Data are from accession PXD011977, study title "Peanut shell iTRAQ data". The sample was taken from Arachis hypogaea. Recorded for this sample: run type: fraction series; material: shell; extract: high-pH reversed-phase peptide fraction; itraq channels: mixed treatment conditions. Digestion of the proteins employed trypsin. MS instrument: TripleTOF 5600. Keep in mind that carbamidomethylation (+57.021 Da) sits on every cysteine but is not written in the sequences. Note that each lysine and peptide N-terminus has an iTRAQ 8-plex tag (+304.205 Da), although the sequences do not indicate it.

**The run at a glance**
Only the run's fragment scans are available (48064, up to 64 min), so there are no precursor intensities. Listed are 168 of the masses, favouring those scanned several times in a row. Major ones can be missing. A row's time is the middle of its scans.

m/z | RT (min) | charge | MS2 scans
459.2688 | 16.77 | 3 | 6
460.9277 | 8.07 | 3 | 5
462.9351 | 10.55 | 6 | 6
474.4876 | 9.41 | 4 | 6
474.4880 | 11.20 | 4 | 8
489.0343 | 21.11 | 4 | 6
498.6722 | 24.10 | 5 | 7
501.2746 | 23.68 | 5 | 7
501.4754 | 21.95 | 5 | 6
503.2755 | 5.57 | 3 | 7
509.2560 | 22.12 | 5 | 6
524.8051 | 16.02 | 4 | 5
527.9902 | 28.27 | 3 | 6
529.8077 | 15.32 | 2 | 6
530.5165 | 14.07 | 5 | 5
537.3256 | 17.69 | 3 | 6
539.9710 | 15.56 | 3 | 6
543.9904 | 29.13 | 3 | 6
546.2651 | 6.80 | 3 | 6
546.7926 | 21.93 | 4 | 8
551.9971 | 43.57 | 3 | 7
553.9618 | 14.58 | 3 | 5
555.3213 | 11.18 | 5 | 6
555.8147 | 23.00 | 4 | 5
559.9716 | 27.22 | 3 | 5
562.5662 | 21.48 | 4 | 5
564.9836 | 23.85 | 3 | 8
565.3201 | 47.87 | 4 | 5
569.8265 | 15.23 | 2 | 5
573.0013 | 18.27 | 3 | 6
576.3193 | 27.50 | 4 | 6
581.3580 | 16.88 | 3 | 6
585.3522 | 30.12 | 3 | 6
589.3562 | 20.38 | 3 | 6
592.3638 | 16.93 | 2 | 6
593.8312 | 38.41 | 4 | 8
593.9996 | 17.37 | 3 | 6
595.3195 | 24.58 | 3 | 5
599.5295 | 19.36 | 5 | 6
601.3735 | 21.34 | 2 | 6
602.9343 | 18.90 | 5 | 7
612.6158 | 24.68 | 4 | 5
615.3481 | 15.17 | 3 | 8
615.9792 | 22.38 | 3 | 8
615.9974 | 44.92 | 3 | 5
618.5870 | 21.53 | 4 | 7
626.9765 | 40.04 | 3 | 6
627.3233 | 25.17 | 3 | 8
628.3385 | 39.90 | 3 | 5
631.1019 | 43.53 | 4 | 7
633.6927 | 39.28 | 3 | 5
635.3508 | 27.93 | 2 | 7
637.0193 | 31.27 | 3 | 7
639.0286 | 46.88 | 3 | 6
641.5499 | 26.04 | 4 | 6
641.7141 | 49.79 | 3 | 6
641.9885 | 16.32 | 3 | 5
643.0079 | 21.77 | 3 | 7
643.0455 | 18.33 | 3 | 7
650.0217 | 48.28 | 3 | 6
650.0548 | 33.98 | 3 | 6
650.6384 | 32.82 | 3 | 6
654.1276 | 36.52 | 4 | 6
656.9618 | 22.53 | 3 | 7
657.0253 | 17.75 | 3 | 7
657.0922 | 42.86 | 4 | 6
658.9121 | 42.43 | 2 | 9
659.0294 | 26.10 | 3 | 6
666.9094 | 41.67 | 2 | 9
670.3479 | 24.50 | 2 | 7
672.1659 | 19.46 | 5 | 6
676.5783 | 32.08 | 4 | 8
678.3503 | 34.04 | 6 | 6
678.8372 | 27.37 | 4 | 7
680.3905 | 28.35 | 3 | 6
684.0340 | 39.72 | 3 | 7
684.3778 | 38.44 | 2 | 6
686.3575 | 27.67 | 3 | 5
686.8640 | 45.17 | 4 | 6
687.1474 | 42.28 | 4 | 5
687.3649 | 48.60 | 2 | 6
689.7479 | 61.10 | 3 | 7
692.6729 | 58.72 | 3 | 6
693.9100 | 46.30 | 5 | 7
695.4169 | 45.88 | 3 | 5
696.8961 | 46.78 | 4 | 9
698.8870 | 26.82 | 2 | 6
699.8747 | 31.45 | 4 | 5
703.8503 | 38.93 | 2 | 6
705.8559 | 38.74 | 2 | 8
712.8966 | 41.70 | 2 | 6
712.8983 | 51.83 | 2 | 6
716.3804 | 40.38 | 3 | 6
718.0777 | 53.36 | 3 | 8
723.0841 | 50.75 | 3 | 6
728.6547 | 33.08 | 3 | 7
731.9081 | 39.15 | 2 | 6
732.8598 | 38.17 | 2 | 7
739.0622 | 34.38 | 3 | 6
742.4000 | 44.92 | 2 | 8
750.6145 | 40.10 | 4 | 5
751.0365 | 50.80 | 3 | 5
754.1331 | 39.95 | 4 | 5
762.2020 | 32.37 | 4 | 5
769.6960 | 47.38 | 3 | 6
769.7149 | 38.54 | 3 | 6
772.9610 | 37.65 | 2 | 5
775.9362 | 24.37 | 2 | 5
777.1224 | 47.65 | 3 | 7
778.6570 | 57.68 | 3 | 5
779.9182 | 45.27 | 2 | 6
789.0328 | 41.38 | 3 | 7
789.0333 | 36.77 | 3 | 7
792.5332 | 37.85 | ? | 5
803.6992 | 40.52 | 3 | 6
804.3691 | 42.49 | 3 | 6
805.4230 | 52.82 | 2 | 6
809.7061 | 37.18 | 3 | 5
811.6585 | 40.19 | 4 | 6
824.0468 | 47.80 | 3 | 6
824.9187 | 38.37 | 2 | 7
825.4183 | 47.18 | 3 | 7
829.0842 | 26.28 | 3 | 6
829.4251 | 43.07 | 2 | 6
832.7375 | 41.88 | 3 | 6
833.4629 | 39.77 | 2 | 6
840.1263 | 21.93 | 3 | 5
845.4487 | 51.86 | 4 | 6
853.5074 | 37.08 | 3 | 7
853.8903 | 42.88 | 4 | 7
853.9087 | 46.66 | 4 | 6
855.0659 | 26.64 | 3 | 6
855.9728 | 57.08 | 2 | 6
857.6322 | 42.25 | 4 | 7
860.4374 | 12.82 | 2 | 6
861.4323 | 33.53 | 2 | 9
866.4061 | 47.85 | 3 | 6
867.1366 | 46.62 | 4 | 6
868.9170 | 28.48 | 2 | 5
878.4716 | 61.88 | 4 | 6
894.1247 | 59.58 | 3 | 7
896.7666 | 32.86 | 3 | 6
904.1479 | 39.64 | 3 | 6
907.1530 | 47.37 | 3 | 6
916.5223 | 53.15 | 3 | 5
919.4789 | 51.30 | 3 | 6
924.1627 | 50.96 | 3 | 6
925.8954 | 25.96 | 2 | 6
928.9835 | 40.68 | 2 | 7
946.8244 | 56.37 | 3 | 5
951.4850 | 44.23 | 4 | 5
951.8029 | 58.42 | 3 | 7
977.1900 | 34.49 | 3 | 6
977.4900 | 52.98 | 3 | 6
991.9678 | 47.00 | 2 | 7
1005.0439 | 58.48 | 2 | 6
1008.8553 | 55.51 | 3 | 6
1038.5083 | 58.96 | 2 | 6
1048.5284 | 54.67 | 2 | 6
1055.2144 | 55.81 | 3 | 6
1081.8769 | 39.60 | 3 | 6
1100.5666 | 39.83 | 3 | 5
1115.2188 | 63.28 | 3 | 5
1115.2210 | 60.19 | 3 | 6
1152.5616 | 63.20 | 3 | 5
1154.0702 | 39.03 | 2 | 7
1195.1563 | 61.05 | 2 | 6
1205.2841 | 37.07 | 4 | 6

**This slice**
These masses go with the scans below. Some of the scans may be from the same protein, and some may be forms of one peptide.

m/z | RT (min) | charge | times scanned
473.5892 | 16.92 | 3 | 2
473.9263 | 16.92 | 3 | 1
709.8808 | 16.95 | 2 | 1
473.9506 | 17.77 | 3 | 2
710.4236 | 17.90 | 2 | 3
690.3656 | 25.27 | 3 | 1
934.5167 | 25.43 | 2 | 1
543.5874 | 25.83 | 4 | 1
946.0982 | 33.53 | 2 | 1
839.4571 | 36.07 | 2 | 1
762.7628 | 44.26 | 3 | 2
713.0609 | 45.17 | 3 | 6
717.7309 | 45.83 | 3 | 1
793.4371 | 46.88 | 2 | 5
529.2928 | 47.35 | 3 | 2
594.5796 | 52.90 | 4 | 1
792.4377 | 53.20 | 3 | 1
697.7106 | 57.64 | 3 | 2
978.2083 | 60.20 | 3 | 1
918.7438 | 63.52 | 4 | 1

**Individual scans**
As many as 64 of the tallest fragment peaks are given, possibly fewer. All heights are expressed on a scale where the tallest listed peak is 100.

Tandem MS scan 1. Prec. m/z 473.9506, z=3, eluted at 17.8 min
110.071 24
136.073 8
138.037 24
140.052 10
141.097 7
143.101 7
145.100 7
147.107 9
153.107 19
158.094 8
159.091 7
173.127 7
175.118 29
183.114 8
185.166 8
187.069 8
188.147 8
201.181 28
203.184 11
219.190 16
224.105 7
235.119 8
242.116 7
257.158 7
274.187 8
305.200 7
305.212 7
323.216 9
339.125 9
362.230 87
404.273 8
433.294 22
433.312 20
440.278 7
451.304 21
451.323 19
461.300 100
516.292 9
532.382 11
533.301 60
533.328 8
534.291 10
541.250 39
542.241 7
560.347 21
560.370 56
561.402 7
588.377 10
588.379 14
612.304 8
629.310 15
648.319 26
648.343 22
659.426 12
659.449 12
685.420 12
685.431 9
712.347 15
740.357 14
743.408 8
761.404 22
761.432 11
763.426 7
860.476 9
Assignments: 175.118: y1+ | 274.187: y2+ | 533.301: y5+ | 648.319: y6+ | 761.404: y7+ | 860.476: y8+ | 362.230: b1+ | 461.300: b2+ | 560.370: b3+ | 659.449: b4+ | 158.094: y1-NH3+ | 257.158: y2-NH3+ | 743.408: y7-H2O+ | 433.312: a2+ | 532.382: a3+ | 305.212: intact tag
Peptide call: GVVVIDGTTVR
Reliability: almost certain, 99%

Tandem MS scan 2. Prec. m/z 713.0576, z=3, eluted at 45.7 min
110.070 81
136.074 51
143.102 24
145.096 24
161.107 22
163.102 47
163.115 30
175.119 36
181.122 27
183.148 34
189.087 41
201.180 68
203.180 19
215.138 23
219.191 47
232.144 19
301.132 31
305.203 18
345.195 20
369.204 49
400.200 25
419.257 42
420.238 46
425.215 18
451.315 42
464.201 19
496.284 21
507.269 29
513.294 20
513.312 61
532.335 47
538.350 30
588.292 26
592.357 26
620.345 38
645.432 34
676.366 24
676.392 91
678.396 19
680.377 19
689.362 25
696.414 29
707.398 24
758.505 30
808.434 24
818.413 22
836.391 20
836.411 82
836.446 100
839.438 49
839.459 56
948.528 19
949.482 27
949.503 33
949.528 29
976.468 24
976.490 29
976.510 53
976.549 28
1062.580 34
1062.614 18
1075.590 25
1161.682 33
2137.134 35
Assignments: 175.119: y1+ | 232.144: y2+ | 513.312: y5+ | 676.366: y6+ | 839.438: y7+ | 976.490: y8+ | 420.238: b1+ | 507.269: b2+ | 620.345: b3+ | 707.398: b4+ | 836.446: b5+ | 949.503: b6+ | 1062.614: b7+ | 1161.682: b8+ | 496.284: y5-NH3+ | 818.413: b5-H2O+ | 592.357: a3+ | 808.434: a5+ | 110.070: imm H | 136.074: imm Y
Peptide call: DSLSEILVHYYPLAGR
Reliability: almost certain, 99%

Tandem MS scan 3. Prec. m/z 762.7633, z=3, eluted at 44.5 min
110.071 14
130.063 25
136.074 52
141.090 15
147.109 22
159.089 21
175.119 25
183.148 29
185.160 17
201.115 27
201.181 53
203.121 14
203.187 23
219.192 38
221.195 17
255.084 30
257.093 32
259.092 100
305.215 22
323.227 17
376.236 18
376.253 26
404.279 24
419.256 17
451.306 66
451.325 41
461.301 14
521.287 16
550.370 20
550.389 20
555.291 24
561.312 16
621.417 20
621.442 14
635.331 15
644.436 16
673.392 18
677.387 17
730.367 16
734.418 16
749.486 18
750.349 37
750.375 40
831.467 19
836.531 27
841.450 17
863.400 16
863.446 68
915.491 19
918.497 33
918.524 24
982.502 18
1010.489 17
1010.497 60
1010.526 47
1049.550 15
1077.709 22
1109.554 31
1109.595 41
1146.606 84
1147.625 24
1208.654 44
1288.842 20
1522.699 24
Assignments: 451.325: y1+ | 550.389: y2+ | 621.417: y3+ | 749.486: y5+ | 521.287: b2+ | 635.331: b3+ | 750.349: b4+ | 863.446: b5+ | 1010.497: b6+ | 1109.595: b7+ | 1208.654: b8+ | 305.215: intact tag
Peptide call: N(deam)TNDIFVVLESGAAVK
Reliability: about even, 50%
Competing matches: NTN(deam)DIFVVLESGAAVK (about even, 40%)

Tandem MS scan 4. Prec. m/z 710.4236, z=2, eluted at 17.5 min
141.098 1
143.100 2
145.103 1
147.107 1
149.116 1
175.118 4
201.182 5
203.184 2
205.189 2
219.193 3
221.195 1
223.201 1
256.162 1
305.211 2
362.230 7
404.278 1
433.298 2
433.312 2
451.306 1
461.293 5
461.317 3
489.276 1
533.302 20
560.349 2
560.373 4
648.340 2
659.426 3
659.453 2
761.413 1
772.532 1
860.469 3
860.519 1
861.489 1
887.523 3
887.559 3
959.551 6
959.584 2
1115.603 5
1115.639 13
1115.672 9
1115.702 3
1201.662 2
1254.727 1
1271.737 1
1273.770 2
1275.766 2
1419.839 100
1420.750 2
Same neutral mass as scan 1, in a different charge state and at about the same time. The peaks in common include that scan's b1+, b3+, y1+, y5+, y7+ and y8+.
Assignments: 175.118: y1+ | 533.302: y5+ | 648.340: y6+ | 761.413: y7+ | 860.469: y8+ | 959.551: y9+ | 362.230: b1+ | 560.373: b3+ | 772.532: b5+ | 887.559: b6+ | 433.312: a2+ | 1419.839: prec+ | 305.211: intact tag
Peptide call: GVVVIDGTTVR
Reliability: almost certain, 99%

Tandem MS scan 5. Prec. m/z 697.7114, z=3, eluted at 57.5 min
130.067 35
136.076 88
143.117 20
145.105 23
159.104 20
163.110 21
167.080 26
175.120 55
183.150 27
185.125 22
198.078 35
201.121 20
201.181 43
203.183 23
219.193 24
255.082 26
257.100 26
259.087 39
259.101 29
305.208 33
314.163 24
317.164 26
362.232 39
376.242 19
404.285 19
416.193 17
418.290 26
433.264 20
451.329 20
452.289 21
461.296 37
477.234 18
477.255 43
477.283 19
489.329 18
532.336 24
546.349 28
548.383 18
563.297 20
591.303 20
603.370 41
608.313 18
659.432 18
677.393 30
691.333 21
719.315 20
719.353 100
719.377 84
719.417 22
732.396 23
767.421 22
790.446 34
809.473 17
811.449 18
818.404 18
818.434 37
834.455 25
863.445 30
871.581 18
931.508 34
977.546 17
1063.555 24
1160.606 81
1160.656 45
Assignments: 175.120: y1+ | 532.336: y4+ | 603.370: y5+ | 732.396: y6+ | 863.445: y7+ | 1063.555: y9+ | 1160.606: y10+ | 362.232: b1+ | 477.255: b2+ | 591.303: b3+ | 719.353: b4+ | 818.434: b5+ | 931.508: b6+ | 563.297: a3+ | 305.208: intact tag
Peptide call: GDNQVLPSIMEAIMLR
Reliability: almost certain, 99%

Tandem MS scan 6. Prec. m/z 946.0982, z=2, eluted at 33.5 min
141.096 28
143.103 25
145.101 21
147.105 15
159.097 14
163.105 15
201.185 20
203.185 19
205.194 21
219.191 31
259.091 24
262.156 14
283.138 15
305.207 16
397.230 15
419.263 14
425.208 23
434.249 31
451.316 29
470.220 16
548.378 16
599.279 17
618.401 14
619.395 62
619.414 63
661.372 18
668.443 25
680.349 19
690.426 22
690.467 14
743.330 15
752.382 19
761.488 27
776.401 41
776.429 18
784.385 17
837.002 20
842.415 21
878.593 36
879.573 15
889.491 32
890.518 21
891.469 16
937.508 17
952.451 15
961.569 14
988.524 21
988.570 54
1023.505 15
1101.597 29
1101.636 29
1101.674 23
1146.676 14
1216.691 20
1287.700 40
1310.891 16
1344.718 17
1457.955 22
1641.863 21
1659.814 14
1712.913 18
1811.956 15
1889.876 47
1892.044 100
Assignments: 668.443: y6+ | 878.593: y8+ | 1310.891: y9+ | 1457.955: y10+ | 434.249: b1+
Peptide call: EFKPLPLILGR
Reliability: about even, 55%

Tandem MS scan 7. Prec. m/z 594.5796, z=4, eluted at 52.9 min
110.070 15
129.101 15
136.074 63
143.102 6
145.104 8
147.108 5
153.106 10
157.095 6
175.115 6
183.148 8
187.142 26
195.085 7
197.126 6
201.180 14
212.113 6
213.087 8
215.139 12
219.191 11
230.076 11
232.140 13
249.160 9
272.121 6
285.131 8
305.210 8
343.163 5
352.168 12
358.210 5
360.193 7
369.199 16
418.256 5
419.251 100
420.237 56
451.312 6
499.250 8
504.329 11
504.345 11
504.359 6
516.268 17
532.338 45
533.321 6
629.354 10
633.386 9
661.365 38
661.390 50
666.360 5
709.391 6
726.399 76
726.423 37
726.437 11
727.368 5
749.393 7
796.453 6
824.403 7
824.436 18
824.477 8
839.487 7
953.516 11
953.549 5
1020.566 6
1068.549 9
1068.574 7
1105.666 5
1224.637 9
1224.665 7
Assignments: 232.140: y2+ | 369.199: y3+ | 516.268: y4+ | 629.354: y5+ | 726.399: y6+ | 839.487: y7+ | 953.516: y8+ | 1068.549: y9+ | 1224.637: y11+ | 419.251: b1+ | 532.338: b2+ | 661.390: b3+ | 824.436: b4+ | 352.168: y3-NH3+ | 499.250: y4-NH3+ | 709.391: y6-NH3+ | 1020.566: b6-H2O+ | 504.345: a2+ | 633.386: a3+ | 796.453: a4+ | 129.101: GV-CO internal | 157.095: GV internal | 187.142: LT-CO internal | 197.126: LT-H2O internal | 215.139: LT internal | 230.076: DN internal | 272.121: GVD internal | 285.131: FH internal | 343.163: DNL internal | 358.210: PLF internal | 110.070: imm H | 136.074: imm Y | 305.210: intact tag
Peptide call: NIEYLTIGVDNLPLFHGR
Reliability: almost certain, 99%

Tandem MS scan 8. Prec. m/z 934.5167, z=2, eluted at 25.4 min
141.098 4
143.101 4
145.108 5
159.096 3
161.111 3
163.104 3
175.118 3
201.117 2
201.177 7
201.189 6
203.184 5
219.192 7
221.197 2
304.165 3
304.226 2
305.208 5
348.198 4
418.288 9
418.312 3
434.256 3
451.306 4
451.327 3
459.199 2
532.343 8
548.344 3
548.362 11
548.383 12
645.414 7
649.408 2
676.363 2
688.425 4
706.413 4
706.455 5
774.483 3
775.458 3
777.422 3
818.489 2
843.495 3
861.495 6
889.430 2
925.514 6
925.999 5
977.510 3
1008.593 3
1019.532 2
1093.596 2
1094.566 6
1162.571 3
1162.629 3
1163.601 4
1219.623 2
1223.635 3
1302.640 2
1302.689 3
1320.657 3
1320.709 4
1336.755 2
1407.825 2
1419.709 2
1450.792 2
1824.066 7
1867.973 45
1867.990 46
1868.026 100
Assignments: 451.306: y1+ | 548.362: y2+ | 649.408: y3+ | 1094.566: y7+ | 1223.635: y8+ | 418.288: b1+ | 532.343: b2+ | 645.414: b3+ | 861.495: b5+ | 1162.571: b7+ | 1219.623: b8+ | 1320.657: b9+ | 688.425: y4-H2O+ | 843.495: b5-H2O+ | 1302.640: b9-H2O+ | 925.514: prec-H2O++ | 925.999: prec-NH3++ | 1868.026: prec+ | 305.208: intact tag
Peptide call: INLESWDGTPK
Reliability: almost certain, 99%

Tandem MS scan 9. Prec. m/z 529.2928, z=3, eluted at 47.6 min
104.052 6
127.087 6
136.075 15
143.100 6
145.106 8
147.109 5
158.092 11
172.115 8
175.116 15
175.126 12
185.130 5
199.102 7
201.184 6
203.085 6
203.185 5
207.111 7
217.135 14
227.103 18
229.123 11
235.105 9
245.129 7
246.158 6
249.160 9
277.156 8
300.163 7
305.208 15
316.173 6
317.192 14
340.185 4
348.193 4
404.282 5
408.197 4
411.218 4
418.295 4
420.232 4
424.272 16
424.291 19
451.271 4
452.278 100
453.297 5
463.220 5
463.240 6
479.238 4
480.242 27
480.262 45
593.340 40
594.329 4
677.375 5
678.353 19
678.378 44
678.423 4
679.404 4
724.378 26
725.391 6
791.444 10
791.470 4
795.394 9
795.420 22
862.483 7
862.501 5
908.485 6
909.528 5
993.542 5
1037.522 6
Assignments: 175.116: y1+ | 246.158: y2+ | 317.192: y3+ | 480.262: y4+ | 593.340: y5+ | 724.378: y6+ | 795.420: y7+ | 908.485: y8+ | 452.278: b1+ | 678.378: b3+ | 791.470: b4+ | 862.501: b5+ | 993.542: b6+ | 158.092: y1-NH3+ | 300.163: y3-NH3+ | 424.291: a1+ | 185.130: LA internal | 203.085: AM internal | 227.103: PE internal | 249.160: IY-CO internal | 277.156: IY internal | 340.185: PEL internal | 348.193: IYA internal | 408.197: MIY internal | 104.052: imm M | 136.075: imm Y
Peptide call: FPELAMIYAAR
Reliability: almost certain, 99%

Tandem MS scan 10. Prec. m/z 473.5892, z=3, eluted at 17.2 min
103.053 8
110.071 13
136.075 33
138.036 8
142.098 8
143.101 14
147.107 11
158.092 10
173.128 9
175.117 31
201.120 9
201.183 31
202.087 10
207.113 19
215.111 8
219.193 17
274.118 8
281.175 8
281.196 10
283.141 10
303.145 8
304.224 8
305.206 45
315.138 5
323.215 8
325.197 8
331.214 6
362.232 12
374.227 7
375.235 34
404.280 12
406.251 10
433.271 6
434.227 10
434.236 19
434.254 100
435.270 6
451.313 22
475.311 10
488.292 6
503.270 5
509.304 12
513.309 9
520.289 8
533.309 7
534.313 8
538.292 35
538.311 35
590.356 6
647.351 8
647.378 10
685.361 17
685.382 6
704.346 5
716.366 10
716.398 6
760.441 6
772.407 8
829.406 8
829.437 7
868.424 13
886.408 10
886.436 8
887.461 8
Assignments: 175.117: y1+ | 375.235: y3+ | 538.292: y4+ | 685.361: y5+ | 772.407: y6+ | 829.406: y7+ | 886.436: y8+ | 434.254: b1+ | 590.356: b3+ | 647.378: b4+ | 158.092: y1-NH3+ | 520.289: y4-H2O+ | 868.424: y8-H2O+ | 716.398: b5-H2O+ | 136.075: imm Y
Peptide call: EVGGSFYTVR
Reliability: almost certain, 99%

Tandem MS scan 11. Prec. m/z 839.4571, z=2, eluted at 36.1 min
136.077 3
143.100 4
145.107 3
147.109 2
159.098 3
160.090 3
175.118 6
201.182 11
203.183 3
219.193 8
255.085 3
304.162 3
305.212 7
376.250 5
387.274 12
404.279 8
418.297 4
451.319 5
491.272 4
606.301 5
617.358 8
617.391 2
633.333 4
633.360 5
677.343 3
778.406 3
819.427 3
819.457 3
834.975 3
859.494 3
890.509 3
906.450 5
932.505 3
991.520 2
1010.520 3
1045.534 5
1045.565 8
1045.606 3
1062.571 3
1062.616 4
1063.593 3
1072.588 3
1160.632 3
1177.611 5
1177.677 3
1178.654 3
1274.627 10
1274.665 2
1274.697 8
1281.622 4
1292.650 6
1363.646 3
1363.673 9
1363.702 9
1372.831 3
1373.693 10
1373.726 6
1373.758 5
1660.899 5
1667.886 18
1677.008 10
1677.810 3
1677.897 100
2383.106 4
Assignments: 175.118: y1+ | 387.274: y3+ | 617.358: y5+ | 859.494: y7+ | 1045.565: y8+ | 1274.627: y10+ | 404.279: b1+ | 633.360: b3+ | 819.427: b4+ | 932.505: b5+ | 1677.897: prec+ | 305.212: intact tag
Peptide call: VNDWLETEIVR
Reliability: almost certain, 99%

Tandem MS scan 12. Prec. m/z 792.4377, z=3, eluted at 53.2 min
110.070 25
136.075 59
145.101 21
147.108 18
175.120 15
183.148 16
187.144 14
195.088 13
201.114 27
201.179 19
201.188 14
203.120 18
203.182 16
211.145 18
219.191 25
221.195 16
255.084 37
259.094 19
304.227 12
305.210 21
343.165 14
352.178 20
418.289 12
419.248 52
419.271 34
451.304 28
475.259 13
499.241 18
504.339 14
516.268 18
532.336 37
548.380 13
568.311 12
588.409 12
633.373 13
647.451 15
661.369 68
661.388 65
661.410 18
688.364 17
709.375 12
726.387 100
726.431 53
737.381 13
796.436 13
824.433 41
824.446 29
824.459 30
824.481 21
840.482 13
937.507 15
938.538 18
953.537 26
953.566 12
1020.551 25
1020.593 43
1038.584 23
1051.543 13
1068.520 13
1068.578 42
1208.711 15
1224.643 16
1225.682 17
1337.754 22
Same neutral mass as scan 7, at another charge and at about the same time. Shared peaks include scan 7's b1+, b2+, b3+, b4+, y4+, y8+ and y11+.
Assignments: 175.120: y1+ | 516.268: y4+ | 953.537: y8+ | 1068.578: y9+ | 1224.643: y11+ | 1337.754: y12+ | 419.248: b1+ | 532.336: b2+ | 661.388: b3+ | 824.446: b4+ | 1038.584: b6+ | 1208.711: b8+ | 352.178: y3-NH3+ | 499.241: y4-NH3+ | 709.375: y6-NH3+ | 1051.543: y9-NH3+ | 1020.551: b6-H2O+ | 504.339: a2+ | 343.165: DNL internal | 110.070: imm H | 136.075: imm Y
Peptide call: NIEYLTIGVDNLPLFHGR
Reliability: almost certain, 99%

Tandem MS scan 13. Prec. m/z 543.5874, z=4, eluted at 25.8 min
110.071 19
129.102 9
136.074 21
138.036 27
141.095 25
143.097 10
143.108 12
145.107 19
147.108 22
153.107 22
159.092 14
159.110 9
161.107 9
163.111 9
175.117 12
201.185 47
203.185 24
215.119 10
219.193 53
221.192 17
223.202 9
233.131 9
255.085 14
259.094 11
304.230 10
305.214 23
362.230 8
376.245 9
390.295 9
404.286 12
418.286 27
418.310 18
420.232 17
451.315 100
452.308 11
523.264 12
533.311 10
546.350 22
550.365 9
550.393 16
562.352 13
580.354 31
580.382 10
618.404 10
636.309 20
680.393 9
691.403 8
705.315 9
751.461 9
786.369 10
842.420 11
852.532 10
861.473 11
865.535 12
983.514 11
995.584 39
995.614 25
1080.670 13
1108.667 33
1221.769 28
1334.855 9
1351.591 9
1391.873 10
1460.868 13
Assignments: 451.315: y1+ | 580.354: y2+ | 995.584: b3+ | 1108.667: b4+ | 1221.769: b5+ | 1334.855: b6+ | 1391.873: b7+ | 562.352: y2-H2O+ | 1460.868: b8-H2O+
Peptide call: KEELLLGSIEK
Reliability: almost certain, 99%

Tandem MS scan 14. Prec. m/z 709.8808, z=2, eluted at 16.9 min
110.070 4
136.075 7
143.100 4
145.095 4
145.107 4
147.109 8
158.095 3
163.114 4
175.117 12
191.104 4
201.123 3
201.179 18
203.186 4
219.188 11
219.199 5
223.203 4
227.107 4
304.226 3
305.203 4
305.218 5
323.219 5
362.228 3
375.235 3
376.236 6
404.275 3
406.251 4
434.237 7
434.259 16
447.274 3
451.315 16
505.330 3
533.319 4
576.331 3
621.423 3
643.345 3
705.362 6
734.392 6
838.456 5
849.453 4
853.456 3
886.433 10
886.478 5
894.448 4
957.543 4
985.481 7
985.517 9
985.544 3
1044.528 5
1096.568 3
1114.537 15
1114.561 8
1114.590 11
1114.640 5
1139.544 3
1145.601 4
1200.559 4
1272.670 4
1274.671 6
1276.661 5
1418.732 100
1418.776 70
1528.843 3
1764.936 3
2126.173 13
Same neutral mass as scan 10, in a different charge state and at about the same time. Recurring here: scan 10's b1+, y1+, y3+ and y8+.
Assignments: 175.117: y1+ | 375.235: y3+ | 886.433: y8+ | 985.517: y9+ | 434.259: b1+ | 533.319: b2+ | 734.392: b5+ | 1044.528: b7+ | 158.095: y1-NH3+ | 406.251: a1+ | 505.330: a2+ | 136.075: imm Y
Peptide call: EVGGSFYTVR
Reliability: highly likely, 90%

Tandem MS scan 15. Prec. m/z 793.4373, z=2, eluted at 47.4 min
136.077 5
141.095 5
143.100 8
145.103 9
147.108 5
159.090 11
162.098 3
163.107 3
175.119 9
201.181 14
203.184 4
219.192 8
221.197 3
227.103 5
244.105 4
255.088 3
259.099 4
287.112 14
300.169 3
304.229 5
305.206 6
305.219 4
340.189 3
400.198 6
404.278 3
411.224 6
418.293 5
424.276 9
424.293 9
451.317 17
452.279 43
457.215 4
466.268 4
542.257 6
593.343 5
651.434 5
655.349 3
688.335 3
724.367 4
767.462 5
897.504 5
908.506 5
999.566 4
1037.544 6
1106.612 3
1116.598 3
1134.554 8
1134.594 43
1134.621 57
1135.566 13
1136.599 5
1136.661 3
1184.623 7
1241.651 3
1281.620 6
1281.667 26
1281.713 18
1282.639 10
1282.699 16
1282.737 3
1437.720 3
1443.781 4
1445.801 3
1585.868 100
Same neutral mass as scan 9, at another charge and at about the same time. The peaks in common include scan 9's b1+, y1+, y5+, y6+ and y8+.
Assignments: 175.119: y1+ | 593.343: y5+ | 724.367: y6+ | 908.506: y8+ | 1037.544: y9+ | 1134.594: y10+ | 452.279: b1+ | 1106.612: b7+ | 300.169: y3-NH3+ | 1116.598: y10-H2O+ | 424.293: a1+ | 1585.868: prec+ | 340.189: PEL internal | 411.224: PELA internal | 655.349: PELAMI internal | 136.077: imm Y
Peptide call: FPELAMIYAAR
Reliability: almost certain, 99%

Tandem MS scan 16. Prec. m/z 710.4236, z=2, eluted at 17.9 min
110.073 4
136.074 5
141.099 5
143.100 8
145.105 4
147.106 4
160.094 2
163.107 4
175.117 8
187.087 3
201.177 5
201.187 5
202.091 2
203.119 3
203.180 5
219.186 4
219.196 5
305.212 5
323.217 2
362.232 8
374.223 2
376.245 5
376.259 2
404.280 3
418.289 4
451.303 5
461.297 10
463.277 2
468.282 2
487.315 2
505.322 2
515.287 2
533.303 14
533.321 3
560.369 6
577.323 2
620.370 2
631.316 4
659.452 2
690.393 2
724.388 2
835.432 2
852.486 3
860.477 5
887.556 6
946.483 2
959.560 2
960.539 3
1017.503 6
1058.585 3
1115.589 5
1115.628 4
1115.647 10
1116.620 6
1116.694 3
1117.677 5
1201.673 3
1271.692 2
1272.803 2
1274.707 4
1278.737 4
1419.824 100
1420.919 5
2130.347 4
Same precursor as scan 4 and at about the same time. The peaks in common include scan 4's b1+, b3+, b6+, y1+, y5+, y8+ and y9+.
Assignments: 175.117: y1+ | 533.303: y5+ | 860.477: y8+ | 959.560: y9+ | 362.232: b1+ | 461.297: b2+ | 560.369: b3+ | 659.452: b4+ | 887.556: b6+ | 515.287: y5-H2O+ | 631.316: y6-NH3+ | 305.212: intact tag
Peptide call: GVVVIDGTTVR
Reliability: almost certain, 99%

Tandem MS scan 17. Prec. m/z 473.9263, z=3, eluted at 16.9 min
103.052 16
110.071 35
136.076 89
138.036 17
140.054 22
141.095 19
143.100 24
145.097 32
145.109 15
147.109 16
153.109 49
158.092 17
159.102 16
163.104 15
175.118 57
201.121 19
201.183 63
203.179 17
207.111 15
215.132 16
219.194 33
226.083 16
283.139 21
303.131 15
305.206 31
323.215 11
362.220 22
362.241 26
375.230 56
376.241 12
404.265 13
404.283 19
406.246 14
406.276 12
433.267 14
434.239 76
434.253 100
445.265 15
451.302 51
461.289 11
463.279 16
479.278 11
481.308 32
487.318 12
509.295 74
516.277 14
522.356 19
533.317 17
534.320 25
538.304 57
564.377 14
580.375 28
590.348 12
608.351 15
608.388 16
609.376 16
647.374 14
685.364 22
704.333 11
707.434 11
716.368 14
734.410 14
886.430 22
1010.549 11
Assignments: 175.118: y1+ | 375.230: y3+ | 538.304: y4+ | 685.364: y5+ | 886.430: y8+ | 434.253: b1+ | 533.317: b2+ | 590.348: b3+ | 647.374: b4+ | 734.410: b5+ | 158.092: y1-NH3+ | 136.076: imm Y | 534.320: b2+ isotope
Peptide call: EVGGSFYTVR at M+1
Reliability: almost certain, 99%

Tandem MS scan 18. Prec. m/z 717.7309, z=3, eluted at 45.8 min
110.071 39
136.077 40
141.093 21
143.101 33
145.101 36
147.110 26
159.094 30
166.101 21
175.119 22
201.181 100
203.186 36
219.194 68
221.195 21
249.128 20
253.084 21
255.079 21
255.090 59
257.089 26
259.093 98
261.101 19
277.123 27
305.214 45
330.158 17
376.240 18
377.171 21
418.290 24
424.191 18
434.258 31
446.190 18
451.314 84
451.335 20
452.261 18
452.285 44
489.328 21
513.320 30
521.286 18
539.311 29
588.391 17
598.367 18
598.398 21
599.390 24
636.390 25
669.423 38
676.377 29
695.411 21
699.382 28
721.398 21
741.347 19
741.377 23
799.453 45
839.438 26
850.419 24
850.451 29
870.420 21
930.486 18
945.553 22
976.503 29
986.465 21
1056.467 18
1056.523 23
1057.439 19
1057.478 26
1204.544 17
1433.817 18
Assignments: 175.119: y1+ | 513.320: y5+ | 676.377: y6+ | 839.438: y7+ | 976.503: y8+ | 434.258: b1+ | 521.286: b2+ | 721.398: b4+ | 850.451: b5+ | 110.071: imm H | 136.077: imm Y | 305.214: intact tag
Peptide call: ESLSEILVHYYPLAGR
Reliability: almost certain, 99%

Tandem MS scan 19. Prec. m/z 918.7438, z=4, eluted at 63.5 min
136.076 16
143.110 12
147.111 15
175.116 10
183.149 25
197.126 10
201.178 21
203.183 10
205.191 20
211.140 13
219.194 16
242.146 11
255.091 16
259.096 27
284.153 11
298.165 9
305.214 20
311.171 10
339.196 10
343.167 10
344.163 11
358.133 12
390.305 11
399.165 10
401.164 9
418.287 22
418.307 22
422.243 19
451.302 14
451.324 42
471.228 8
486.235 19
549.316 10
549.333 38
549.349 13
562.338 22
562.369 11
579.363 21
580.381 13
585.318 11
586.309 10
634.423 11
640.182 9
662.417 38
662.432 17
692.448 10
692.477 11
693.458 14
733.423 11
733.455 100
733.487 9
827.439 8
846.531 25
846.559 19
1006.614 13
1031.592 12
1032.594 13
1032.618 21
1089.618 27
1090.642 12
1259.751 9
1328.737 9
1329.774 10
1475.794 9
Assignments: 451.324: y1+ | 579.363: y2+ | 692.448: y3+ | 1006.614: y6+ | 418.287: b1+ | 549.333: b2+ | 662.417: b3+ | 733.455: b4+ | 846.531: b5+ | 1032.618: b7+ | 1089.618: b8+ | 1259.751: b10+ | 562.338: y2-NH3+ | 1328.737: b11-H2O+ | 1475.794: b12-H2O+ | 390.305: a1+ | 634.423: a3+ | 486.235: PIQM(ox) internal | 693.458: y3+ isotope
Peptide call: IMLAIADGLGSFPIQM(ox)VLEDDDNSLLQK at M+1
Reliability: highly likely, 85%

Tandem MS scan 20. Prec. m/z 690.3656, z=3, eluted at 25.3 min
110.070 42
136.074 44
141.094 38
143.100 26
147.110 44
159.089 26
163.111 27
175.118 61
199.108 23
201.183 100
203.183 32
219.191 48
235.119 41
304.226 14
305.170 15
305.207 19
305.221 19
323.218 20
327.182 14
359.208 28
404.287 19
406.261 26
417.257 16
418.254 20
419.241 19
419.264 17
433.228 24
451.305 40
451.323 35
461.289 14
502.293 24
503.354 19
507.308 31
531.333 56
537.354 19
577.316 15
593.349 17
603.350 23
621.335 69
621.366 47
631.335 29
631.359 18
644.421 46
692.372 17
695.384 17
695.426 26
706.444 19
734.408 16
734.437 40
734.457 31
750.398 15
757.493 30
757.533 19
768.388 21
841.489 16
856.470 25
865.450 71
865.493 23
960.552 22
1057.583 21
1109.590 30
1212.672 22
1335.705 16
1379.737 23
Assignments: 175.118: y1+ | 502.293: y4+ | 631.335: y5+ | 768.388: y6+ | 865.450: y7+ | 433.228: y7++ | 1109.590: y9+ | 406.261: b1+ | 507.308: b2+ | 734.437: b4+ | 1057.583: b7+ | 750.398: y6-H2O+ | 603.350: b3-H2O+ | 593.349: a3+ | 110.070: imm H
Peptide call: TTNLPEPFPHELVDR
Reliability: almost certain, 99%

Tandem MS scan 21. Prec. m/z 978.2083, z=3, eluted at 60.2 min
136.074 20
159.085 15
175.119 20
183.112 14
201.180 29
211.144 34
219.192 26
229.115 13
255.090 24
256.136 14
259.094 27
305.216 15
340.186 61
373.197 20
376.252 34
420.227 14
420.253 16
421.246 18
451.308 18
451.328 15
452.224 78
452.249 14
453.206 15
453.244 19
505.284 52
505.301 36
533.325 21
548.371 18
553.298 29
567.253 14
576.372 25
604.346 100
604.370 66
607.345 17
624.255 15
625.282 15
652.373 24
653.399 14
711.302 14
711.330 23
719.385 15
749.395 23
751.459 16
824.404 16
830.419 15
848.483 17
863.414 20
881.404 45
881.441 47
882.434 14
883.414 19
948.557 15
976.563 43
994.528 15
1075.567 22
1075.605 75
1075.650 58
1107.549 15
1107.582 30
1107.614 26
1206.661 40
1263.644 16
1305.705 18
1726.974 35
Assignments: 175.119: y1+ | 452.224: y4+ | 567.253: y5+ | 711.302: y7+ | 824.404: y8+ | 881.404: y9+ | 1107.582: y11+ | 1206.661: y12+ | 1305.705: y13+ | 376.252: b1+ | 505.284: b2+ | 604.370: b3+ | 848.483: b5+ | 1075.605: b7+ | 1726.974: b13+ | 863.414: y9-H2O+ | 1107.614: y21-H2O++ | 576.372: a3+ | 340.186: PLE internal | 553.298: PLEVN internal | 136.074: imm Y
Peptide call: AEVPFQVPLEVNVVLIGLSGDGGYR
Reliability: almost certain, 99%

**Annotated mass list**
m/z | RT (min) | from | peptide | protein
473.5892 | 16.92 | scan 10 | EVGGSFYTVR | AT3G52170-like helix-turn-helix domain-containing protein (A0A445BGI3)
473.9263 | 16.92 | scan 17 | EVGGSFYTVR at M+1 | AT3G52170-like helix-turn-helix domain-containing protein (A0A445BGI3)
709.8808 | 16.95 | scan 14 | EVGGSFYTVR | AT3G52170-like helix-turn-helix domain-containing protein (A0A445BGI3)
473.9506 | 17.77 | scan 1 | GVVVIDGTTVR | EF-hand domain-containing protein (A0A445EUE7)
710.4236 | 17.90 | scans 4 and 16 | GVVVIDGTTVR | EF-hand domain-containing protein (A0A445EUE7)
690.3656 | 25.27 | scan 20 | TTNLPEPFPHELVDR | DUF7906 domain-containing protein (A0A445AWC6)
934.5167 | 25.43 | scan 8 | INLESWDGTPK | AT3G52170-like helix-turn-helix domain-containing protein (A0A445BGI3)
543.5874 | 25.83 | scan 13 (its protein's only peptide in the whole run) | KEELLLGSIEK | DUF6817 domain-containing protein (A0A445E5H2) (rests on one peptide)
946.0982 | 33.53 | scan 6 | EFKPLPLILGR (uncertain) | Spermidine hydroxycinnamoyl transferase (A0A444Z027), if the peptide is right
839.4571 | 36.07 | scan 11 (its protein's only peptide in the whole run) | VNDWLETEIVR | Zinc finger CCCH domain-containing protein (A0A445CDX6) (rests on one peptide)
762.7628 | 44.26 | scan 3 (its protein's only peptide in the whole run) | N(deam)TNDIFVVLESGAAVK (site uncertain) | Isomerase (A0A444YGX7) (rests on one peptide)
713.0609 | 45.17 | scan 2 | DSLSEILVHYYPLAGR | Spermidine hydroxycinnamoyl transferase (A0A444Z027)
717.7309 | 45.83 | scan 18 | ESLSEILVHYYPLAGR | a variant or close relative of Spermidine hydroxycinnamoyl transferase (A0A444Z027)
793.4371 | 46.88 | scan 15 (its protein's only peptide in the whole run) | FPELAMIYAAR | CN hydrolase domain-containing protein (A0A444X977) (rests on one peptide)
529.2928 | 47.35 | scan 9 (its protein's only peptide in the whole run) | FPELAMIYAAR | CN hydrolase domain-containing protein (A0A444X977) (rests on one peptide)
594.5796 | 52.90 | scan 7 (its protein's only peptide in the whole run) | NIEYLTIGVDNLPLFHGR | Beta-amylase (A0A445E0P5) (rests on one peptide)
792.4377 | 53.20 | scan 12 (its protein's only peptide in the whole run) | NIEYLTIGVDNLPLFHGR | Beta-amylase (A0A445E0P5) (rests on one peptide)
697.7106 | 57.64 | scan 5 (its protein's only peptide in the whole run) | GDNQVLPSIMEAIMLR | Small ribosomal subunit protein mS35 mitochondrial conserved domain-containing protein (A0A445DLP5) (rests on one peptide)
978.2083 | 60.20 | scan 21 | AEVPFQVPLEVNVVLIGLSGDGGYR | DUF7906 domain-containing protein (A0A445AWC6)
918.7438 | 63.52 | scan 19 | IMLAIADGLGSFPIQM(ox)VLEDDDNSLLQK at M+1 | EF-hand domain-containing protein (A0A445EUE7)

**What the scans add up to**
- Scans 1, 4, 16 and 19: 2 peptides of EF-hand domain-containing protein (Ahy_A01g003983, A0A445EUE7). These scans cover residues 350-360 and 449-476 of its 488 residues.
- Scans 2 and 18: 2 peptides of Spermidine hydroxycinnamoyl transferase (Ahy_B05g074902, A0A444Z027) or of its close relatives. Scan 6 may belong here too.
- Scans 8, 10, 14 and 17: 2 peptides of AT3G52170-like helix-turn-helix domain-containing protein (Ahy_A09g042686, A0A445BGI3). These scans cover residues 63-72 and 454-464 of its 491 residues.
- Scans 20 and 21: 2 peptides of DUF7906 domain-containing protein (Ahy_B01g055514, A0A445AWC6). These scans cover residues 60-84 and 719-733 of its 830 residues.